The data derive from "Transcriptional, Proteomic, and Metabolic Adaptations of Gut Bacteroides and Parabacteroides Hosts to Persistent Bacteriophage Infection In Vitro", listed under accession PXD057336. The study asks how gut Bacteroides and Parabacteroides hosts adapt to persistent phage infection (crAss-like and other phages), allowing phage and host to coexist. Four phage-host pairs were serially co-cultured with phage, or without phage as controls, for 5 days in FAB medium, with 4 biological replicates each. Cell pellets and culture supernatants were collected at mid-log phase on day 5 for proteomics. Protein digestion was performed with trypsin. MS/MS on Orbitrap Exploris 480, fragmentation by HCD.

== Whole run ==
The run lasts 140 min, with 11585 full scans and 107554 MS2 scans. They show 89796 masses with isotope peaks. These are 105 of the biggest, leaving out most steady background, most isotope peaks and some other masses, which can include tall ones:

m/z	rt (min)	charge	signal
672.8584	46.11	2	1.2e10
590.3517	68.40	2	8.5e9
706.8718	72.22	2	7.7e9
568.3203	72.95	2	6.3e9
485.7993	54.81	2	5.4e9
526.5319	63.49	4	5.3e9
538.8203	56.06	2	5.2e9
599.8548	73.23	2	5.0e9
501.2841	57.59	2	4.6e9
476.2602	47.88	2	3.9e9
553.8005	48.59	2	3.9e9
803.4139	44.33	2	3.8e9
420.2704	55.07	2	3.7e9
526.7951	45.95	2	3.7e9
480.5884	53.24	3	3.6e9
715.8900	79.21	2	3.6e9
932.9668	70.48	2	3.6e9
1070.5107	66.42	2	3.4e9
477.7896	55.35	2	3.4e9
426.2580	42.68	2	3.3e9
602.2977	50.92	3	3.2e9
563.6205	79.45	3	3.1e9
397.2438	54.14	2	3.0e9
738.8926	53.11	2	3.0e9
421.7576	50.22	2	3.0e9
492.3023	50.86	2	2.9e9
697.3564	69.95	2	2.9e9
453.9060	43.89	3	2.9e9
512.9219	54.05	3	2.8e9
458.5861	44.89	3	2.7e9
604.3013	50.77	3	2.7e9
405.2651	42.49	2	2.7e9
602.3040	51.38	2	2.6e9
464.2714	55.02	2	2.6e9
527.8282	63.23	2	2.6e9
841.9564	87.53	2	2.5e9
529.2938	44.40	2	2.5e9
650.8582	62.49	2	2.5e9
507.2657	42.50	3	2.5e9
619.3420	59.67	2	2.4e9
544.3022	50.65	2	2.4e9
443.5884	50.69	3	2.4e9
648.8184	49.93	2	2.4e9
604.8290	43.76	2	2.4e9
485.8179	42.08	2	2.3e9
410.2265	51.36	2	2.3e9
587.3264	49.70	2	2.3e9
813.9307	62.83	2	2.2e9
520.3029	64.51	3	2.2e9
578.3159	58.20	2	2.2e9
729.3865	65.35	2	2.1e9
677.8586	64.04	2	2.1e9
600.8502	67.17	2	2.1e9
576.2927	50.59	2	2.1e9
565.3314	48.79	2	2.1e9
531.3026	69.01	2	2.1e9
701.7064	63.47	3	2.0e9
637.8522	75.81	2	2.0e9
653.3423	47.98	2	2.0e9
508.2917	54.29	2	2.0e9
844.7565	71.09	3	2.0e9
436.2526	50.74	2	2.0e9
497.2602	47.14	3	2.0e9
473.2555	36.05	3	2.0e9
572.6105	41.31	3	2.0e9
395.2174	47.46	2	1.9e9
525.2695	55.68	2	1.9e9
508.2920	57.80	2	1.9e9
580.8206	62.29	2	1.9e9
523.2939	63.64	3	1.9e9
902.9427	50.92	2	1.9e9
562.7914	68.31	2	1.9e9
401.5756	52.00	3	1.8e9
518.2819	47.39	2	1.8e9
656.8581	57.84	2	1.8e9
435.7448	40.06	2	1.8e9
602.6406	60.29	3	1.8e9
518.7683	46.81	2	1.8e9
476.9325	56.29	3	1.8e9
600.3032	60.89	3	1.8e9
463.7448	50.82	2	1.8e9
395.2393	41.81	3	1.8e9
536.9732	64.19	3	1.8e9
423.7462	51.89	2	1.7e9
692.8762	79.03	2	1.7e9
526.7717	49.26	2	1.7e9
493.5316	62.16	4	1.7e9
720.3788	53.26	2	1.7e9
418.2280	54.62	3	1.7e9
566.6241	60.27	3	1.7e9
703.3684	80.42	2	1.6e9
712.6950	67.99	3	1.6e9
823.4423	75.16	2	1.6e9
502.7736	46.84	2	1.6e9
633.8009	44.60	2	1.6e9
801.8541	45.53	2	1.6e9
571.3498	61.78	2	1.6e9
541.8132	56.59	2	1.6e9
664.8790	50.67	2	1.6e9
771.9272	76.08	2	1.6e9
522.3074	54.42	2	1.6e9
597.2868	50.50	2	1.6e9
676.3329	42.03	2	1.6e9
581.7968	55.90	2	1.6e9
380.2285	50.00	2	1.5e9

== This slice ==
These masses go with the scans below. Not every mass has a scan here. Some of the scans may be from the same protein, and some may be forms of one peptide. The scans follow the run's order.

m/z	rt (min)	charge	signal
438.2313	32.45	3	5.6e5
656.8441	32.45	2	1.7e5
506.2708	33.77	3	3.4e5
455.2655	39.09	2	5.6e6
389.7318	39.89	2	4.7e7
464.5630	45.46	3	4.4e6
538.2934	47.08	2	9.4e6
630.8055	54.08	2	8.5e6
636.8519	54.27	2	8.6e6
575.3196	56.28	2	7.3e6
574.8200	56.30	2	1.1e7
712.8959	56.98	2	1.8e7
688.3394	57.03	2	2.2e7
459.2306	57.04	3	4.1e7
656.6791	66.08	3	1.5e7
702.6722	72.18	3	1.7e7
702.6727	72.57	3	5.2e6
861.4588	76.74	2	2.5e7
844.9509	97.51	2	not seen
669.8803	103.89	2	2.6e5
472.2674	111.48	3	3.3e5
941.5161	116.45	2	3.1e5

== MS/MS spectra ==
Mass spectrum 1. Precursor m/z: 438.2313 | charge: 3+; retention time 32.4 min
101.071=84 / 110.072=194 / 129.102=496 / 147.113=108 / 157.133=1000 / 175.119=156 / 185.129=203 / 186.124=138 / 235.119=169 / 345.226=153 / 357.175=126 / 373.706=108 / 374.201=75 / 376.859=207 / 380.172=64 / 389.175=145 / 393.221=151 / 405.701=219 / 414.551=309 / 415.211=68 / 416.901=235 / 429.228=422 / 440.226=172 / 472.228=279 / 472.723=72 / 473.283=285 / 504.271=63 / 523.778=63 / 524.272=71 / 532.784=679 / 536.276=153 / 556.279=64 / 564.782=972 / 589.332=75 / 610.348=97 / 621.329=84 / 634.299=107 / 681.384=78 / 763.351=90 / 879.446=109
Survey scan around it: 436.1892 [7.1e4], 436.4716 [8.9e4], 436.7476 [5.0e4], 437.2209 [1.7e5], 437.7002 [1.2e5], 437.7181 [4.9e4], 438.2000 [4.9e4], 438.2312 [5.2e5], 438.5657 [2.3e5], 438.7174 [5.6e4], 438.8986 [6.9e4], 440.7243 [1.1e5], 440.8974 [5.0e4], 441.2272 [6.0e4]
Matches:
- ALGKDM(ox)AHQAVR: 0.99
Matched peaks: Q immonium 101.071, H immonium 110.072, a2 157.133, y1 175.119, b2 185.129, internal-GK 186.124, y3 345.226, y10+++ 376.859, precursor-CH4SO+++ 416.901, y8-CH4SO++ 440.226, y8++ 472.228, y4 473.283, y10-CH4SO++ 532.784, y9++ 536.276, y10-NH3++ 556.279, y10++ 564.782, y11-CH4SO++ 589.332, y5 610.348, y11++ 621.329, y6 681.384, y8-CH4SO 879.446

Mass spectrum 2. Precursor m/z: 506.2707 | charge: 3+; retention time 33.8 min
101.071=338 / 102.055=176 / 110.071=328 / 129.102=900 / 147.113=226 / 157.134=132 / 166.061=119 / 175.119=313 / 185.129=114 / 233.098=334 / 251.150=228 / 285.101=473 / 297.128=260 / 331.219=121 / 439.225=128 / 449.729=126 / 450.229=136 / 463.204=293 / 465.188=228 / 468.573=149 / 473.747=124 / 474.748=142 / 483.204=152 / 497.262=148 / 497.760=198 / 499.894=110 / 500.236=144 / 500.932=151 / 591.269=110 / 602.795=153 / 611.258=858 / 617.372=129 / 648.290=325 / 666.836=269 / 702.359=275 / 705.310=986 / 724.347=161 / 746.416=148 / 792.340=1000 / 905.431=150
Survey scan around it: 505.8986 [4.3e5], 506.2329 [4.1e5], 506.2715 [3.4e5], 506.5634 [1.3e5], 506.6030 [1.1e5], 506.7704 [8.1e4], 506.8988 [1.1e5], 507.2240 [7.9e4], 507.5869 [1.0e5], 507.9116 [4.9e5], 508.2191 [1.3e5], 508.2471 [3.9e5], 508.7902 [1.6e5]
Matches:
- LAKEEAEESNRIK: 0.90
Matched peaks: E immonium 102.055, y1-H2O 129.102, y1 147.113, a2 157.134, b2 185.129, y12+++ 468.573, y8++ 473.747, y10++ 602.795, y5 617.372, y11++ 666.836, y12++ 702.359, y6 746.416
Probably co-isolated: HM(ox)PTQLSGGQC(cam)QR (3+), giving y1 175.119, b2 285.101, b4 483.204, y4 591.269, b5 611.258, y5 648.290, y6 705.310, b6 724.347, y7 792.340, y8 905.431

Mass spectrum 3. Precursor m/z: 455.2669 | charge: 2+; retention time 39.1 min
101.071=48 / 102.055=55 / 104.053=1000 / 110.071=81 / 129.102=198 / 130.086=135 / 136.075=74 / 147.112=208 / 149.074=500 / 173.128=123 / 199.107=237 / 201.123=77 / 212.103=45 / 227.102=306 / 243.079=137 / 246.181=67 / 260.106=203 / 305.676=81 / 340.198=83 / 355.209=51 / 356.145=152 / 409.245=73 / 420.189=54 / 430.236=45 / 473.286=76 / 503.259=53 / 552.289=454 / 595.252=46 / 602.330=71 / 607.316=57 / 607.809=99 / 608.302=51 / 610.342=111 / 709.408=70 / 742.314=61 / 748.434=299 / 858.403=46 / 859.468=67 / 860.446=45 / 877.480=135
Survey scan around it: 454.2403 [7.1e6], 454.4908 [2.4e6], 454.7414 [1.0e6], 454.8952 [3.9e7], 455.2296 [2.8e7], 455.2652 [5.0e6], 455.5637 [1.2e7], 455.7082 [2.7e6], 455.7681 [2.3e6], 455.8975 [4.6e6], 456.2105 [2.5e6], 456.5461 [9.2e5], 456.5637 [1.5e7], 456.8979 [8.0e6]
Matches:
- SIVHALNR: 0.90
Matched peaks: H immonium 110.071, a2 173.128, b2 201.123, y5++ 305.676, y6++ 355.209, y4 473.286, y5 610.342, y6 709.408

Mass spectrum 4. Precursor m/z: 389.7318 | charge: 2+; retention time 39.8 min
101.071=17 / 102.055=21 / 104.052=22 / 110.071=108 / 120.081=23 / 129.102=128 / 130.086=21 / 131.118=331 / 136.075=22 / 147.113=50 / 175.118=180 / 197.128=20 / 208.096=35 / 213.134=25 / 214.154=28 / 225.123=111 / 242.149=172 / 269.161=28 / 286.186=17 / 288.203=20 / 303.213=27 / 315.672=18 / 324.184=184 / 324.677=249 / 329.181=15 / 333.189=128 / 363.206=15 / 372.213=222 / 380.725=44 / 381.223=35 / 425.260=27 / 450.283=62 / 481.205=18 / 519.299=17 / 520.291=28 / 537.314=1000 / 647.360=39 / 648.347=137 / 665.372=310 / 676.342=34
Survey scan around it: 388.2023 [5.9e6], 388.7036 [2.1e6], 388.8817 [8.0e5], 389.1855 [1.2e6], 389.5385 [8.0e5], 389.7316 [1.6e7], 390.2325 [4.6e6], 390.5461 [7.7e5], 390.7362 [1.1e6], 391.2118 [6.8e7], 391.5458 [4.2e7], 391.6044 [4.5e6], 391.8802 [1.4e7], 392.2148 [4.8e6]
Matches:
- IAGSFRK: 0.45
- AIGSFRK: 0.25
Matched peaks under the best match: F immonium 120.081, y1-H2O 129.102, y1-NH3 130.086, y1 147.113, a3 214.154, b3 242.149, y4++ 269.161, y2-NH3 286.186, y2 303.213, y6-H2O++ 324.184, y6-NH3++ 324.677, b4 329.181, y6++ 333.189, precursor-H2O++ 380.725, precursor-NH3++ 381.223, y3 450.283, y4-H2O 519.299, y4-NH3 520.291, y4 537.314, y6-H2O 647.360, y6-NH3 648.347, y6 665.372

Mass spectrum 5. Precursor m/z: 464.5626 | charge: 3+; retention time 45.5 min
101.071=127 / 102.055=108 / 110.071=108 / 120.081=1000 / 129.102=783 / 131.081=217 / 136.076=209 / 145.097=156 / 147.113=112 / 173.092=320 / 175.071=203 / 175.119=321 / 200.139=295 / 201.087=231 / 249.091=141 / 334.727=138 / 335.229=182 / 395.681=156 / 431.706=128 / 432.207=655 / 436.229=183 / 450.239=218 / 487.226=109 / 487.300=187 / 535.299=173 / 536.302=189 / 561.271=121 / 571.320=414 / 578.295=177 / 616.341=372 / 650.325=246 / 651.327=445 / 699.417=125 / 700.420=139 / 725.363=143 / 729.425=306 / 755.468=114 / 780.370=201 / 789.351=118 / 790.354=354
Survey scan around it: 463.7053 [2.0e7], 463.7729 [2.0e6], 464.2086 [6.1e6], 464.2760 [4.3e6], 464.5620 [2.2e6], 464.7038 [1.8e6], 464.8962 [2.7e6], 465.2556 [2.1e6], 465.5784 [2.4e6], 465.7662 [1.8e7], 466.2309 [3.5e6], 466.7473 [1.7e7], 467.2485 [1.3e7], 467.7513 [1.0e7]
Matches:
- SAFLANM(ox)SHEIR: 0.60
Matched peaks: E immonium 102.055, H immonium 110.071, F immonium 120.081, a2 131.081, y1 175.119, y8++ 487.226, y4-H2O 536.302

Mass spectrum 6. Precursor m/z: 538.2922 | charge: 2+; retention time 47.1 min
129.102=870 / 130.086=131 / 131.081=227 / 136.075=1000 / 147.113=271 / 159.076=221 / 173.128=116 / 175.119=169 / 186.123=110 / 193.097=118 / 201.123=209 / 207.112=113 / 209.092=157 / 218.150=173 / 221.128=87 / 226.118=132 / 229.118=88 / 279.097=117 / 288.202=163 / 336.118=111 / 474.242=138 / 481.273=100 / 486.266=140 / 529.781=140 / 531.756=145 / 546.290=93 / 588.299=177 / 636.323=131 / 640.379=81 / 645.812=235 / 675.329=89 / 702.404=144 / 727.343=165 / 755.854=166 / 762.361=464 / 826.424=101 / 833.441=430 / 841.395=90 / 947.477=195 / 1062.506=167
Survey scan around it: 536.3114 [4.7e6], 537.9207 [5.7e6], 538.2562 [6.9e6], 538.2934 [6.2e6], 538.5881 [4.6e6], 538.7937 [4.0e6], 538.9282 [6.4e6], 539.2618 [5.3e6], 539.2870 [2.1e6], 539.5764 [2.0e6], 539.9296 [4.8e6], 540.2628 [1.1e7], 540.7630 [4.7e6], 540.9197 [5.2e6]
Matches:
- NKMEELLAK: 0.99
Matched peaks: y1-H2O 129.102, y1-NH3 130.086, y1 147.113, y2-NH3 201.123, y2 218.150, b2-NH3 226.118, y8++ 481.273, precursor-NH3++ 529.781, y6 702.404, b6-H2O 727.343, y7 833.441

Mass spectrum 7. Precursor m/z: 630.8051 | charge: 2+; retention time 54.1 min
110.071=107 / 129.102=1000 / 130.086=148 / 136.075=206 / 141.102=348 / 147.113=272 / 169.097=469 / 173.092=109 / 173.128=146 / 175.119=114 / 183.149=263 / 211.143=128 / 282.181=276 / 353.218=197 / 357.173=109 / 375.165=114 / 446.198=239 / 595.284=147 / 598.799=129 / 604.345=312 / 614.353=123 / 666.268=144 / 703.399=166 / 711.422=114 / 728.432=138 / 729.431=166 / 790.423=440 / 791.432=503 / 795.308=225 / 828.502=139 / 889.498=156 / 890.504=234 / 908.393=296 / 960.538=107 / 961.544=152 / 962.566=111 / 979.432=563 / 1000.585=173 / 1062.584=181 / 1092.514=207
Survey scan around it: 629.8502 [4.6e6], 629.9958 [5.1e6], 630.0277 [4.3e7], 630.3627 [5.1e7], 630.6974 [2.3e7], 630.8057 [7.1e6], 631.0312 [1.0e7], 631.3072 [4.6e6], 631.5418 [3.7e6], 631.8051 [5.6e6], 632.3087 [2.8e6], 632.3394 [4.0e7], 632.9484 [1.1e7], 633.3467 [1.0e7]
Matches:
- APIALENMNC(cam)K: 0.99
Matched peaks: y1-H2O 129.102, y1-NH3 130.086, a2 141.102, y1 147.113, b2 169.097, b3 282.181, b4 353.218, y10++ 595.284, y5 666.268, y6 795.308, y7 908.393, y8 979.432, y9 1092.514
Probably co-isolated: KLGSVVGSVTAVSGEKLEK (3+), giving y6 703.399, b8 728.432, y7 790.423, y8 889.498, y9 960.538

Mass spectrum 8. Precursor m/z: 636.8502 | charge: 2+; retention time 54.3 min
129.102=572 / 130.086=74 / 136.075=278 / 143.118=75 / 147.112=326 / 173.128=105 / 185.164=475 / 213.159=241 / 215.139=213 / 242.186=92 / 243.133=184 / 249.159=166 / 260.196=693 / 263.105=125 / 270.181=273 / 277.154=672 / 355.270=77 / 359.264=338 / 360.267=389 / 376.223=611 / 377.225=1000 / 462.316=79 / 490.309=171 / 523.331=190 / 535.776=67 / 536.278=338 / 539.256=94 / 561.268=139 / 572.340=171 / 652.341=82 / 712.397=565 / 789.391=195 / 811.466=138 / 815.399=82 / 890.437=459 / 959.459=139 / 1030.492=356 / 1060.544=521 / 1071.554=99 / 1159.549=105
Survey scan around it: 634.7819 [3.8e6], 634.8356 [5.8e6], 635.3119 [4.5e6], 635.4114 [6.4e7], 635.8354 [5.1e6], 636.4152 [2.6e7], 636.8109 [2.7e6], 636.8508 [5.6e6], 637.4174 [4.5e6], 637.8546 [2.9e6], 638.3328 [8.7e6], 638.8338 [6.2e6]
Matches:
- IVGITGC(cam)PAGTVK: 0.99
Matched peaks: y1-H2O 129.102, y1-NH3 130.086, y1 147.112, a2 185.164, b2 213.159, a3 242.186, b3 270.181, y6 572.340, y8 789.391, y9 890.437, y11 1060.544
Probably co-isolated: IEAGSYIYNSR (2+), giving b2 243.133, y4 539.256, y5 652.341, y6 815.399, y8 959.459, y9 1030.492

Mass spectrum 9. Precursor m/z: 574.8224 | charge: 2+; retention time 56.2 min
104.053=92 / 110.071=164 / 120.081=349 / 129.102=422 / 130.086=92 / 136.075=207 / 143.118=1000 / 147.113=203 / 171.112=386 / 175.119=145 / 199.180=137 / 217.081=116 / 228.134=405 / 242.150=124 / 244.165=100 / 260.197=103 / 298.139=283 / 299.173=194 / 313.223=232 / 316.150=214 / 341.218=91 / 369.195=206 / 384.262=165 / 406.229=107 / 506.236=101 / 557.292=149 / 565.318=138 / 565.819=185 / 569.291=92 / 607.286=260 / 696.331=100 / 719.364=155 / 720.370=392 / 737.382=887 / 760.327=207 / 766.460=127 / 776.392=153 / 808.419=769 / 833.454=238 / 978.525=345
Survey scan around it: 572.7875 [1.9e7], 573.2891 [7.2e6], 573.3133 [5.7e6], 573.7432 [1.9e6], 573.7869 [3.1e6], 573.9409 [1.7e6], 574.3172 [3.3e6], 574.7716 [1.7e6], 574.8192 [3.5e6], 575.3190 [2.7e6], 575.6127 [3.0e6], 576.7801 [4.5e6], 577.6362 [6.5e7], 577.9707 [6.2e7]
Matches:
- GLGIAPAYSATK: 0.90
Matched peaks: y1-H2O 129.102, y1-NH3 130.086, Y immonium 136.075, a2 143.118, y1 147.113, b2 171.112, b3 228.134, internal-GIA 242.150, a4 313.223, b4 341.218, y7++ 369.195, y4 406.229, precursor-H2O++ 565.819, y5 569.291, y7 737.382, y8 808.419, y10 978.525
Probably co-isolated: DTVILTAGC(cam)AK (2+), giving b2 217.081, b3 316.150, y5 506.236, y6 607.286, y7 720.370, y8 833.454

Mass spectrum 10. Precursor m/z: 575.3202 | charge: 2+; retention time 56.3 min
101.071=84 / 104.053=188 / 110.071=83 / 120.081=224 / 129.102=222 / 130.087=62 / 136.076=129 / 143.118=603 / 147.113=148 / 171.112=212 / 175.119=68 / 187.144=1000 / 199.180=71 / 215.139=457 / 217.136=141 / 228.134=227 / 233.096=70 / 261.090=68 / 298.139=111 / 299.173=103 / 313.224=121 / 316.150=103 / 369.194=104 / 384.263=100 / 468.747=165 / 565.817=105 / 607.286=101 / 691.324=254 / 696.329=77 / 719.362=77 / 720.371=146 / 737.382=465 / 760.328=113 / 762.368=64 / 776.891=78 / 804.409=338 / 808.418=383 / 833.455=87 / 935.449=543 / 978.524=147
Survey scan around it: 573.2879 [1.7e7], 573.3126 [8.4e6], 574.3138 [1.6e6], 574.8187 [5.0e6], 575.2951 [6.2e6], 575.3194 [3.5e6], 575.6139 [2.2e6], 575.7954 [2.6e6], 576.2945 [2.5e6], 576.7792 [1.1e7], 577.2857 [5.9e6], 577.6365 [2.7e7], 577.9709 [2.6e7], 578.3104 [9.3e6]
Matches:
- GLGIAPAYSATK picked at isotope +1: 0.90
Matched peaks: y1-H2O 129.102, y1-NH3 130.087, Y immonium 136.076, a2 143.118, y1 147.113, b2 171.112, b3 228.134, y7++ 369.194, precursor-H2O++ 565.817, y7 737.382, y8 808.418, y10 978.524

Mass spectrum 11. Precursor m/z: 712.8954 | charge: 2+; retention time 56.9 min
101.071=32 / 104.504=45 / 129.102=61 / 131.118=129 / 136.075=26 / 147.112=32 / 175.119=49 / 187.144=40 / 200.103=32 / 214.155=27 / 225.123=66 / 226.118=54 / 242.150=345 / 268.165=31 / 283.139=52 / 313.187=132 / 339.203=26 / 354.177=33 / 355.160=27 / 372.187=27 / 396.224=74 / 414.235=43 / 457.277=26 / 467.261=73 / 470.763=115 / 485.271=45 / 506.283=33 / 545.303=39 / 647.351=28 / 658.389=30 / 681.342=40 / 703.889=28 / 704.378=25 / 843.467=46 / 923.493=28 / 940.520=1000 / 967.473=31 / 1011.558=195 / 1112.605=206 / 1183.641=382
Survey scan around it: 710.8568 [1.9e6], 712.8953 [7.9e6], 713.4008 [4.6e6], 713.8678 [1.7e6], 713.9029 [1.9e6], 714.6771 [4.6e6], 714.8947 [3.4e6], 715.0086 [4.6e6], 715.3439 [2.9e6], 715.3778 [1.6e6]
Matches:
- LQATAPGQIEIQR: 0.99
Matched peaks: Q immonium 101.071, y1 175.119, internal-QA 200.103, a2 214.155, b2-NH3 225.123, internal-APG 226.118, b2 242.150, internal-PGQ 283.139, b3 313.187, internal-APGQ 354.177, internal-QATA 372.187, b4-H2O 396.224, b4 414.235, a5 457.277, b5-H2O 467.261, y8++ 470.763, b5 485.271, y9++ 506.283, y4 545.303, y12-H2O++ 647.351, y5 658.389, precursor-H2O++ 703.889, precursor-NH3++ 704.378, y7 843.467, y8-NH3 923.493, y8 940.520, y9 1011.558, y10 1112.605, y11 1183.641

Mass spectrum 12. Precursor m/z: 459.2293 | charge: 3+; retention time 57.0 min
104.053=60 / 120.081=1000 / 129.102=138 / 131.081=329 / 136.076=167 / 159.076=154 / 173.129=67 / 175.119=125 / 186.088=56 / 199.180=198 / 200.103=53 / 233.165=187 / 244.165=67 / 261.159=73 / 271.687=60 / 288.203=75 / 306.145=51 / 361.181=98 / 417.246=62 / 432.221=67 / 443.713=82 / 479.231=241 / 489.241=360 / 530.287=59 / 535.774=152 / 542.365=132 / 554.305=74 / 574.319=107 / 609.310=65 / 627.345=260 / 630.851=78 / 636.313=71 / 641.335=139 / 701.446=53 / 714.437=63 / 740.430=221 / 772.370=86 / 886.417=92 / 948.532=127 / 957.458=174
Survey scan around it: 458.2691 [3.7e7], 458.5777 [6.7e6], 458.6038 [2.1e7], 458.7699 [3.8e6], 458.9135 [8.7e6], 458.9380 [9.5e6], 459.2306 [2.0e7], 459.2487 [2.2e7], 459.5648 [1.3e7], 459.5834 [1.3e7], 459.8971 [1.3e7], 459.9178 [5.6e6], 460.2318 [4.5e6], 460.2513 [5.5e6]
Matches:
- SAFLANMSHEIR: 0.98
Matched peaks: M immonium 104.053, F immonium 120.081, a2 131.081, b2 159.076, y1 175.119, internal-AN 186.088, internal-FL-CO 233.165, internal-FL 261.159, y2 288.203, b3 306.145, y3 417.246, y7++ 443.713, y8++ 479.231, y9++ 535.774, y4 554.305, y10++ 609.310, y11-NH3++ 636.313, y5 641.335, y6 772.370, y7 886.417, y8 957.458

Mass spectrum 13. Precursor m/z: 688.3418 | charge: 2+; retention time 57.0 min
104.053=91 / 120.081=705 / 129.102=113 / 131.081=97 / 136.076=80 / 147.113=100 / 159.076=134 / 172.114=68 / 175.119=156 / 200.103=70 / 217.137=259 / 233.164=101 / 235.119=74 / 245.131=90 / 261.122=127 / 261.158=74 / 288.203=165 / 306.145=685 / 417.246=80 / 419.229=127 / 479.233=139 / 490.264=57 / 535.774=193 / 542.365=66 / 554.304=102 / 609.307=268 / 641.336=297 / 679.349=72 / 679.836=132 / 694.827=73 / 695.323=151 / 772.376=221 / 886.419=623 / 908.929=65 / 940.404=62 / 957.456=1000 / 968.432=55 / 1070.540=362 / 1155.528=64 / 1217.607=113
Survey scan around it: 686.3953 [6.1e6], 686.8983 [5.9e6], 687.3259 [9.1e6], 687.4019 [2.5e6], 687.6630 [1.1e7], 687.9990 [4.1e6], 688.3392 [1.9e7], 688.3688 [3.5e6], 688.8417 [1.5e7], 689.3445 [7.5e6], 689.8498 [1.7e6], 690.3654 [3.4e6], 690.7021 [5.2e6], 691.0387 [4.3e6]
Same neutral mass as scan 12, in a different charge state and at about the same time. The peaks in common include scan 12's y4, y5, y6, y7, y8, y8++, y9++ and y10++.
Matches:
- SAFLANMSHEIR: 0.98
Matched peaks: M immonium 104.053, F immonium 120.081, a2 131.081, b2 159.076, y1 175.119, internal-FL-CO 233.164, internal-FL 261.158, y2 288.203, b3 306.145, y3 417.246, b4 419.229, y8++ 479.233, b5 490.264, y9++ 535.774, y4 554.304, y10++ 609.307, y5 641.336, y6 772.376, y7 886.419, y8 957.456, y9 1070.540, y10 1217.607

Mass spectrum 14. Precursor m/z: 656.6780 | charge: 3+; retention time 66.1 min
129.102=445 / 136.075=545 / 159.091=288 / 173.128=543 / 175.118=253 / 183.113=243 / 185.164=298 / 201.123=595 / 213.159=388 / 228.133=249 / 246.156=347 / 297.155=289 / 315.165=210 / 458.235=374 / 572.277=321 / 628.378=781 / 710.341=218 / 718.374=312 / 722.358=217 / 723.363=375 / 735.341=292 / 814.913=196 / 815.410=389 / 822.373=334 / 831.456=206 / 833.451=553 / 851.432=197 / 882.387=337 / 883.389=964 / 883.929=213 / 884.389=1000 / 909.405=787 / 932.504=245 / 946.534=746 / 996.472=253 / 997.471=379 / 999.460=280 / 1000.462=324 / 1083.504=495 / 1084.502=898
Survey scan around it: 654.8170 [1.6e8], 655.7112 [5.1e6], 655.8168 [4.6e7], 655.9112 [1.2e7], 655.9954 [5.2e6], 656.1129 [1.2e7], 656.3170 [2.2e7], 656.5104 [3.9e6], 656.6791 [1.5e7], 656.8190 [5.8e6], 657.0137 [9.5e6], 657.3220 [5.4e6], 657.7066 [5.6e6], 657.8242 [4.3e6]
Matches:
- VTGEHPVLIISSYNPDAR: 0.99
Matched peaks: Y immonium 136.075, a2 173.128, y1 175.118, b2-H2O 183.113, b2 201.123, y2 246.156, y4 458.235, y5 572.277, y6 735.341, y7 822.373, b8 833.451, y8 909.405, b9 946.534

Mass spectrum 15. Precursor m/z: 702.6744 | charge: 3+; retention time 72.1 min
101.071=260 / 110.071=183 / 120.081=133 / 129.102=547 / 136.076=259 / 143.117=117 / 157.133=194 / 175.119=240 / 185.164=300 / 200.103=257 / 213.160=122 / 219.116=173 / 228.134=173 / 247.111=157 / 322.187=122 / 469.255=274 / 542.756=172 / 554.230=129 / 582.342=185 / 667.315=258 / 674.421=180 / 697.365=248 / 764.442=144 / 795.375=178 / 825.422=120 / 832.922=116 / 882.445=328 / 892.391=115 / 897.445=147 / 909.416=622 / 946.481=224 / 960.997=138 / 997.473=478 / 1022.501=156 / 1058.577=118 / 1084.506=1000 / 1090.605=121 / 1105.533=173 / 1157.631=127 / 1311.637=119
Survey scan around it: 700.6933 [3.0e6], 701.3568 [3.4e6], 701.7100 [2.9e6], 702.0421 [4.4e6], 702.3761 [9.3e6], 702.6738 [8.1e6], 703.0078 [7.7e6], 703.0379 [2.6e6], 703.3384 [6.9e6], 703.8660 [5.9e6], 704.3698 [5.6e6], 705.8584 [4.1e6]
Matches:
- TNHSGGIQGGISNGQDIFFR picked at isotope +1: 0.90
Matched peaks: Q immonium 101.071, H immonium 110.071, F immonium 120.081, y1 175.119, internal-GGI 228.134, y2 322.187, y3 469.255, b6 554.230, y4 582.342, b7 667.315, y5 697.365, b8 795.375, y6 825.422, y7 882.445, b10-NH3 892.391, b10 909.416, b11 1022.501

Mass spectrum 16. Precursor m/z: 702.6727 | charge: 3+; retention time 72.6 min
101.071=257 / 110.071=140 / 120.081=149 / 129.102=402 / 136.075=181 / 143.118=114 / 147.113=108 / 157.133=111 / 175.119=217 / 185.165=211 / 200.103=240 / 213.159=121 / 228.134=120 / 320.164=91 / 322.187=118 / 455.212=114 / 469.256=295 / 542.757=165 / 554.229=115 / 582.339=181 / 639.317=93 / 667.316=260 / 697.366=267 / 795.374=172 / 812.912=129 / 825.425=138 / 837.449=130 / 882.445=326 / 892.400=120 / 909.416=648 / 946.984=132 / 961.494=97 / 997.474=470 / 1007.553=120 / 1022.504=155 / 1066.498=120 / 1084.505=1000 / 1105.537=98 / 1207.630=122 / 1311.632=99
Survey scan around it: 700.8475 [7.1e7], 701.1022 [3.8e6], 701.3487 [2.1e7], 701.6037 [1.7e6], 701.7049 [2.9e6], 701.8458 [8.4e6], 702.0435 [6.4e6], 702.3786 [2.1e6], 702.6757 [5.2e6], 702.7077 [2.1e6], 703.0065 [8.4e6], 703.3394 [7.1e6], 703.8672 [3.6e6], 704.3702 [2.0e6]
Matches:
- TNHSGGIQGGISNGQDIFFR picked at isotope +1: 0.90
Matched peaks: Q immonium 101.071, H immonium 110.071, F immonium 120.081, y1 175.119, internal-GGI 228.134, y2 322.187, b10++ 455.212, y3 469.256, b6 554.229, y4 582.339, a7 639.317, b7 667.316, y5 697.366, b8 795.374, y6 825.425, y7 882.445, b10 909.416, b11 1022.504, y9-NH3 1066.498

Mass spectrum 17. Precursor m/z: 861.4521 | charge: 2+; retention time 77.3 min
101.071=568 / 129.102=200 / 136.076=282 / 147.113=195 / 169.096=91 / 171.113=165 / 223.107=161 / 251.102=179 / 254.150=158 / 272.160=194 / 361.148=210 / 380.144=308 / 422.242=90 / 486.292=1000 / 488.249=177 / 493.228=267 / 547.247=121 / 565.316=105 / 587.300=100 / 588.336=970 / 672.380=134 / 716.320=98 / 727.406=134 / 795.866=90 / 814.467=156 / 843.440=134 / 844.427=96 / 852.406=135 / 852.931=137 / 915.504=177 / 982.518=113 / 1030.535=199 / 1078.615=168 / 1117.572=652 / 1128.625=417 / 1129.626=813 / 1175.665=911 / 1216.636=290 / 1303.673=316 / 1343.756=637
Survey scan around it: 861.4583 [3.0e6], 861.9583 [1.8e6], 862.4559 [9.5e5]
Matches:
- VATFSVSDTGTGIPLEK: 0.99
Matched peaks: y1-H2O 129.102, y1 147.113, b2 171.113, b3-H2O 254.150, b3 272.160, y4 486.292, b5-H2O 488.249, y8 814.467, precursor-NH3++ 852.931, y9 915.504, y10 1030.535, y11 1117.572, y12 1216.636, y13 1303.673
Probably co-isolated: YSQPAPPYTTVASIVK (2+), giving b2 251.102, b5 547.247, y10 1078.615, y11 1175.665, y13 1343.756

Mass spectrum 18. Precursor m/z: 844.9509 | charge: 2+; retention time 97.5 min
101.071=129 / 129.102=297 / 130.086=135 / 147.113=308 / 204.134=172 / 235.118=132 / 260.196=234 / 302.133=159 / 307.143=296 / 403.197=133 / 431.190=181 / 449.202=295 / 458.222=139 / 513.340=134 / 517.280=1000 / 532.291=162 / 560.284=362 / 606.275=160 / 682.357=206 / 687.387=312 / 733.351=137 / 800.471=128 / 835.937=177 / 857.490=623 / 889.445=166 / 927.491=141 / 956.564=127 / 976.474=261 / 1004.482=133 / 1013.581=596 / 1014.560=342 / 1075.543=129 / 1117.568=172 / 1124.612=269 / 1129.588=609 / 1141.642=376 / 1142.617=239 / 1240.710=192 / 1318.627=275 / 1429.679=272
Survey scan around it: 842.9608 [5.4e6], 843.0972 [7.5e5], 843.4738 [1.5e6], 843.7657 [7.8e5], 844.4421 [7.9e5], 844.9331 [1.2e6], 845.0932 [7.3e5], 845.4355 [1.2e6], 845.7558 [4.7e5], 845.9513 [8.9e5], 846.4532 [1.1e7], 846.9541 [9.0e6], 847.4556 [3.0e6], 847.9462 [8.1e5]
Matches:
- VDSFVQGVGLGLPIC(cam)K: 0.99
Matched peaks: Q immonium 101.071, y1-H2O 129.102, y1-NH3 130.086, y1 147.113, b3 302.133, y2 307.143, y3-NH3 403.197, b4-H2O 431.190, b4 449.202, y4 517.280, y6 687.387, b7 733.351, y7 800.471, y8 857.490, b9 889.445, y9 956.564, y10 1013.581, y11-NH3 1124.612, y11 1141.642, y12 1240.710

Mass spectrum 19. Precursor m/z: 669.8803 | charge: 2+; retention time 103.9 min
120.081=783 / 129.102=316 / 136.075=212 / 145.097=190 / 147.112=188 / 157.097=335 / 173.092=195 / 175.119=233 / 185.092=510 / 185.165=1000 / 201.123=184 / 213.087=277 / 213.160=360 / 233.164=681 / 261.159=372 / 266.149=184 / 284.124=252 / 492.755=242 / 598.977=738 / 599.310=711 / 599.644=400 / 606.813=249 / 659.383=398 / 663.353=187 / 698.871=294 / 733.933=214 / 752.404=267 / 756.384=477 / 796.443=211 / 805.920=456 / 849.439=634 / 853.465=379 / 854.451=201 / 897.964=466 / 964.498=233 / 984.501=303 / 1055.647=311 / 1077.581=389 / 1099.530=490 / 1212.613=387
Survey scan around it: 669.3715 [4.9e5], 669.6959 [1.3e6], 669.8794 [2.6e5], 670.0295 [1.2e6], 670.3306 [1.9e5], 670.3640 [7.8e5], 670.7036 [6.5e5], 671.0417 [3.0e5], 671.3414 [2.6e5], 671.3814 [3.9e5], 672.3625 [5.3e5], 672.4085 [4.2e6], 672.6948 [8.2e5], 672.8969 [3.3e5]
Matches:
- PDAPTLLETLIR: 0.35
Matched peaks: y1 175.119, a2 185.092, b2 213.087, b3 284.124, y9 1055.647

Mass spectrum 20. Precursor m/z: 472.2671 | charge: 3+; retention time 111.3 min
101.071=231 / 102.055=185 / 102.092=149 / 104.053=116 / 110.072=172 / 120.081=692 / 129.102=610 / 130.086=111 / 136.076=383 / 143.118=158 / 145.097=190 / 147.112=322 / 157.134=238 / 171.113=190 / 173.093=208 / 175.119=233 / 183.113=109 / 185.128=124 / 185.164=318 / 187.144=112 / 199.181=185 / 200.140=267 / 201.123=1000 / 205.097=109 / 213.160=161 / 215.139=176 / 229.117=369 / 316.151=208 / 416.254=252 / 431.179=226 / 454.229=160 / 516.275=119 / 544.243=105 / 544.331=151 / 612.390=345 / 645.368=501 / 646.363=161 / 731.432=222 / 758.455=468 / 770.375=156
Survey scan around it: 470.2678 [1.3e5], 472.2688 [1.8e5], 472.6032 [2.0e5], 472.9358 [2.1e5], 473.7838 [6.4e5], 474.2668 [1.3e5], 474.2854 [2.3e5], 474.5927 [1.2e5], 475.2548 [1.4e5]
Matches:
- DLSDIILTQLQR: 0.50
- DLSDILLTQLQR: 0.50
Matched peaks under the best match: Q immonium 101.071, y1 175.119, a2 201.123, b2 229.117, b3 316.151, b4 431.179, y5 645.368, y6 758.455

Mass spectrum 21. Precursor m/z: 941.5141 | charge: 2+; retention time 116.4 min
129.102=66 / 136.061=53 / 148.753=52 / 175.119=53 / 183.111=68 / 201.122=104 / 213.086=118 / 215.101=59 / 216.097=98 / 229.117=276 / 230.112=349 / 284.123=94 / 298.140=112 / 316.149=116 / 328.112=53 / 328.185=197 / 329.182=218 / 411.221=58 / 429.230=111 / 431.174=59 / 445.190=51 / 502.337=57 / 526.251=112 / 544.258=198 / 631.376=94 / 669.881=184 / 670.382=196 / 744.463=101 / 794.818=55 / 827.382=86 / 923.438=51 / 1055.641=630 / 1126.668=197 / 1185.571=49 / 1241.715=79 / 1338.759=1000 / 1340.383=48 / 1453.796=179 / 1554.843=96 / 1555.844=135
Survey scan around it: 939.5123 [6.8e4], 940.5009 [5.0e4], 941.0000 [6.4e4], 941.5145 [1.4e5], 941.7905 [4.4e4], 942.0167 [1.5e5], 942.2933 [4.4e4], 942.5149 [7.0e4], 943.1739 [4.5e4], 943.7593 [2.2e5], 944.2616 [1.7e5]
Matches:
- LDVTDPDAPTLLETLIR: 0.99
Matched peaks: y1 175.119, a2 201.122, internal-DP 213.086, internal-DV 215.101, b2 229.117, internal-PDA 284.123, internal-DVT-H2O 298.140, internal-DVT 316.149, internal-DPD 328.112, b3 328.185, b4-H2O 411.221, b4 429.230, internal-DVTD 431.174, y4 502.337, b5-H2O 526.251, b5 544.258, y5 631.376, y12++ 669.881, y12++ M+1 670.382, y6 744.463, b8 827.382, y9 1055.641, y10 1126.668, y11 1241.715, y12 1338.759, y13 1453.796, y14 1554.843, y14 M+1 1555.844

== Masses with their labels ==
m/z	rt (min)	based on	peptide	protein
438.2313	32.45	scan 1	ALGKDM(ox)AHQAVR	histidine kinase (A0A3E4KR34)
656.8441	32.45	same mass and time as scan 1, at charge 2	ALGKDM(ox)AHQAVR	histidine kinase (A0A3E4KR34)
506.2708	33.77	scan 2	LAKEEAEESNRIK	a variant or close relative of histidine kinase (A0A3E4KR34)
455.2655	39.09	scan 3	SIVHALNR	SDR family NAD(P)-dependent oxidoreductase (A0A4Q5HIF6)
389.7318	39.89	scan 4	IAGSFRK (only a guess)	-
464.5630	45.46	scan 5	SAFLANM(ox)SHEIR (uncertain)	histidine kinase (A0A3E4KR34), if the peptide is right
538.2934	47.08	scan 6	NKMEELLAK	histidine kinase (A0A3E4KR34)
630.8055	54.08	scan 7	APIALENMNC(cam)K	histidine kinase (A0A3E4KR34)
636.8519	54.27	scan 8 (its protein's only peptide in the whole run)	IVGITGC(cam)PAGTVK	RNA polymerase sigma factor (A0AAQ0RR07) (rests on one peptide)
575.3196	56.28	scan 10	GLGIAPAYSATK picked at isotope +1	SDR family NAD(P)-dependent oxidoreductase (A0A4Q5HIF6)
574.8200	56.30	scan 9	GLGIAPAYSATK	SDR family NAD(P)-dependent oxidoreductase (A0A4Q5HIF6)
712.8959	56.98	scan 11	LQATAPGQIEIQR	SDR family NAD(P)-dependent oxidoreductase (A0A4Q5HIF6)
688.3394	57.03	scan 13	SAFLANMSHEIR	histidine kinase (A0A3E4KR34)
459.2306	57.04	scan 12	SAFLANMSHEIR	histidine kinase (A0A3E4KR34)
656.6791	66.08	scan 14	VTGEHPVLIISSYNPDAR	histidine kinase (A0A3E4KR34)
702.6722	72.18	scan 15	TNHSGGIQGGISNGQDIFFR picked at isotope +1	aroC
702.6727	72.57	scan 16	TNHSGGIQGGISNGQDIFFR picked at isotope +1	aroC
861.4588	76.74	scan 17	VATFSVSDTGTGIPLEK	histidine kinase (A0A3E4KR34)
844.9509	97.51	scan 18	VDSFVQGVGLGLPIC(cam)K	a variant or close relative of histidine kinase (A0A3E4KR34)
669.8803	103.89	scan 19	PDAPTLLETLIR (only a guess)	SDR family NAD(P)-dependent oxidoreductase (A0A4Q5HIF6), if the peptide is right
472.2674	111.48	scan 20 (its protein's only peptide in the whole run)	DLSDIILTQLQR (I or L uncertain)	Xanthan lyase (A0A6N2STK4) (rests on one peptide)
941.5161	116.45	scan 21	LDVTDPDAPTLLETLIR	SDR family NAD(P)-dependent oxidoreductase (A0A4Q5HIF6)

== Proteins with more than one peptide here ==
- Scans 1, 2, 6, 7, 12, 13, 14, 17 and 18: 8 peptides of histidine kinase (DWX27_06945, A0A3E4KR34, Bacteroides intestinalis) or of its close relatives. Scan 5 may belong here too.
- Scans 3, 9, 10, 11 and 21: 4 peptides of SDR family NAD(P)-dependent oxidoreductase (EAJ06_03125, A0A4Q5HIF6, Bacteroides intestinalis). These scans cover residues 41-70, 137-148 and 201-208 of its 241 residues. Scan 19 may belong here too.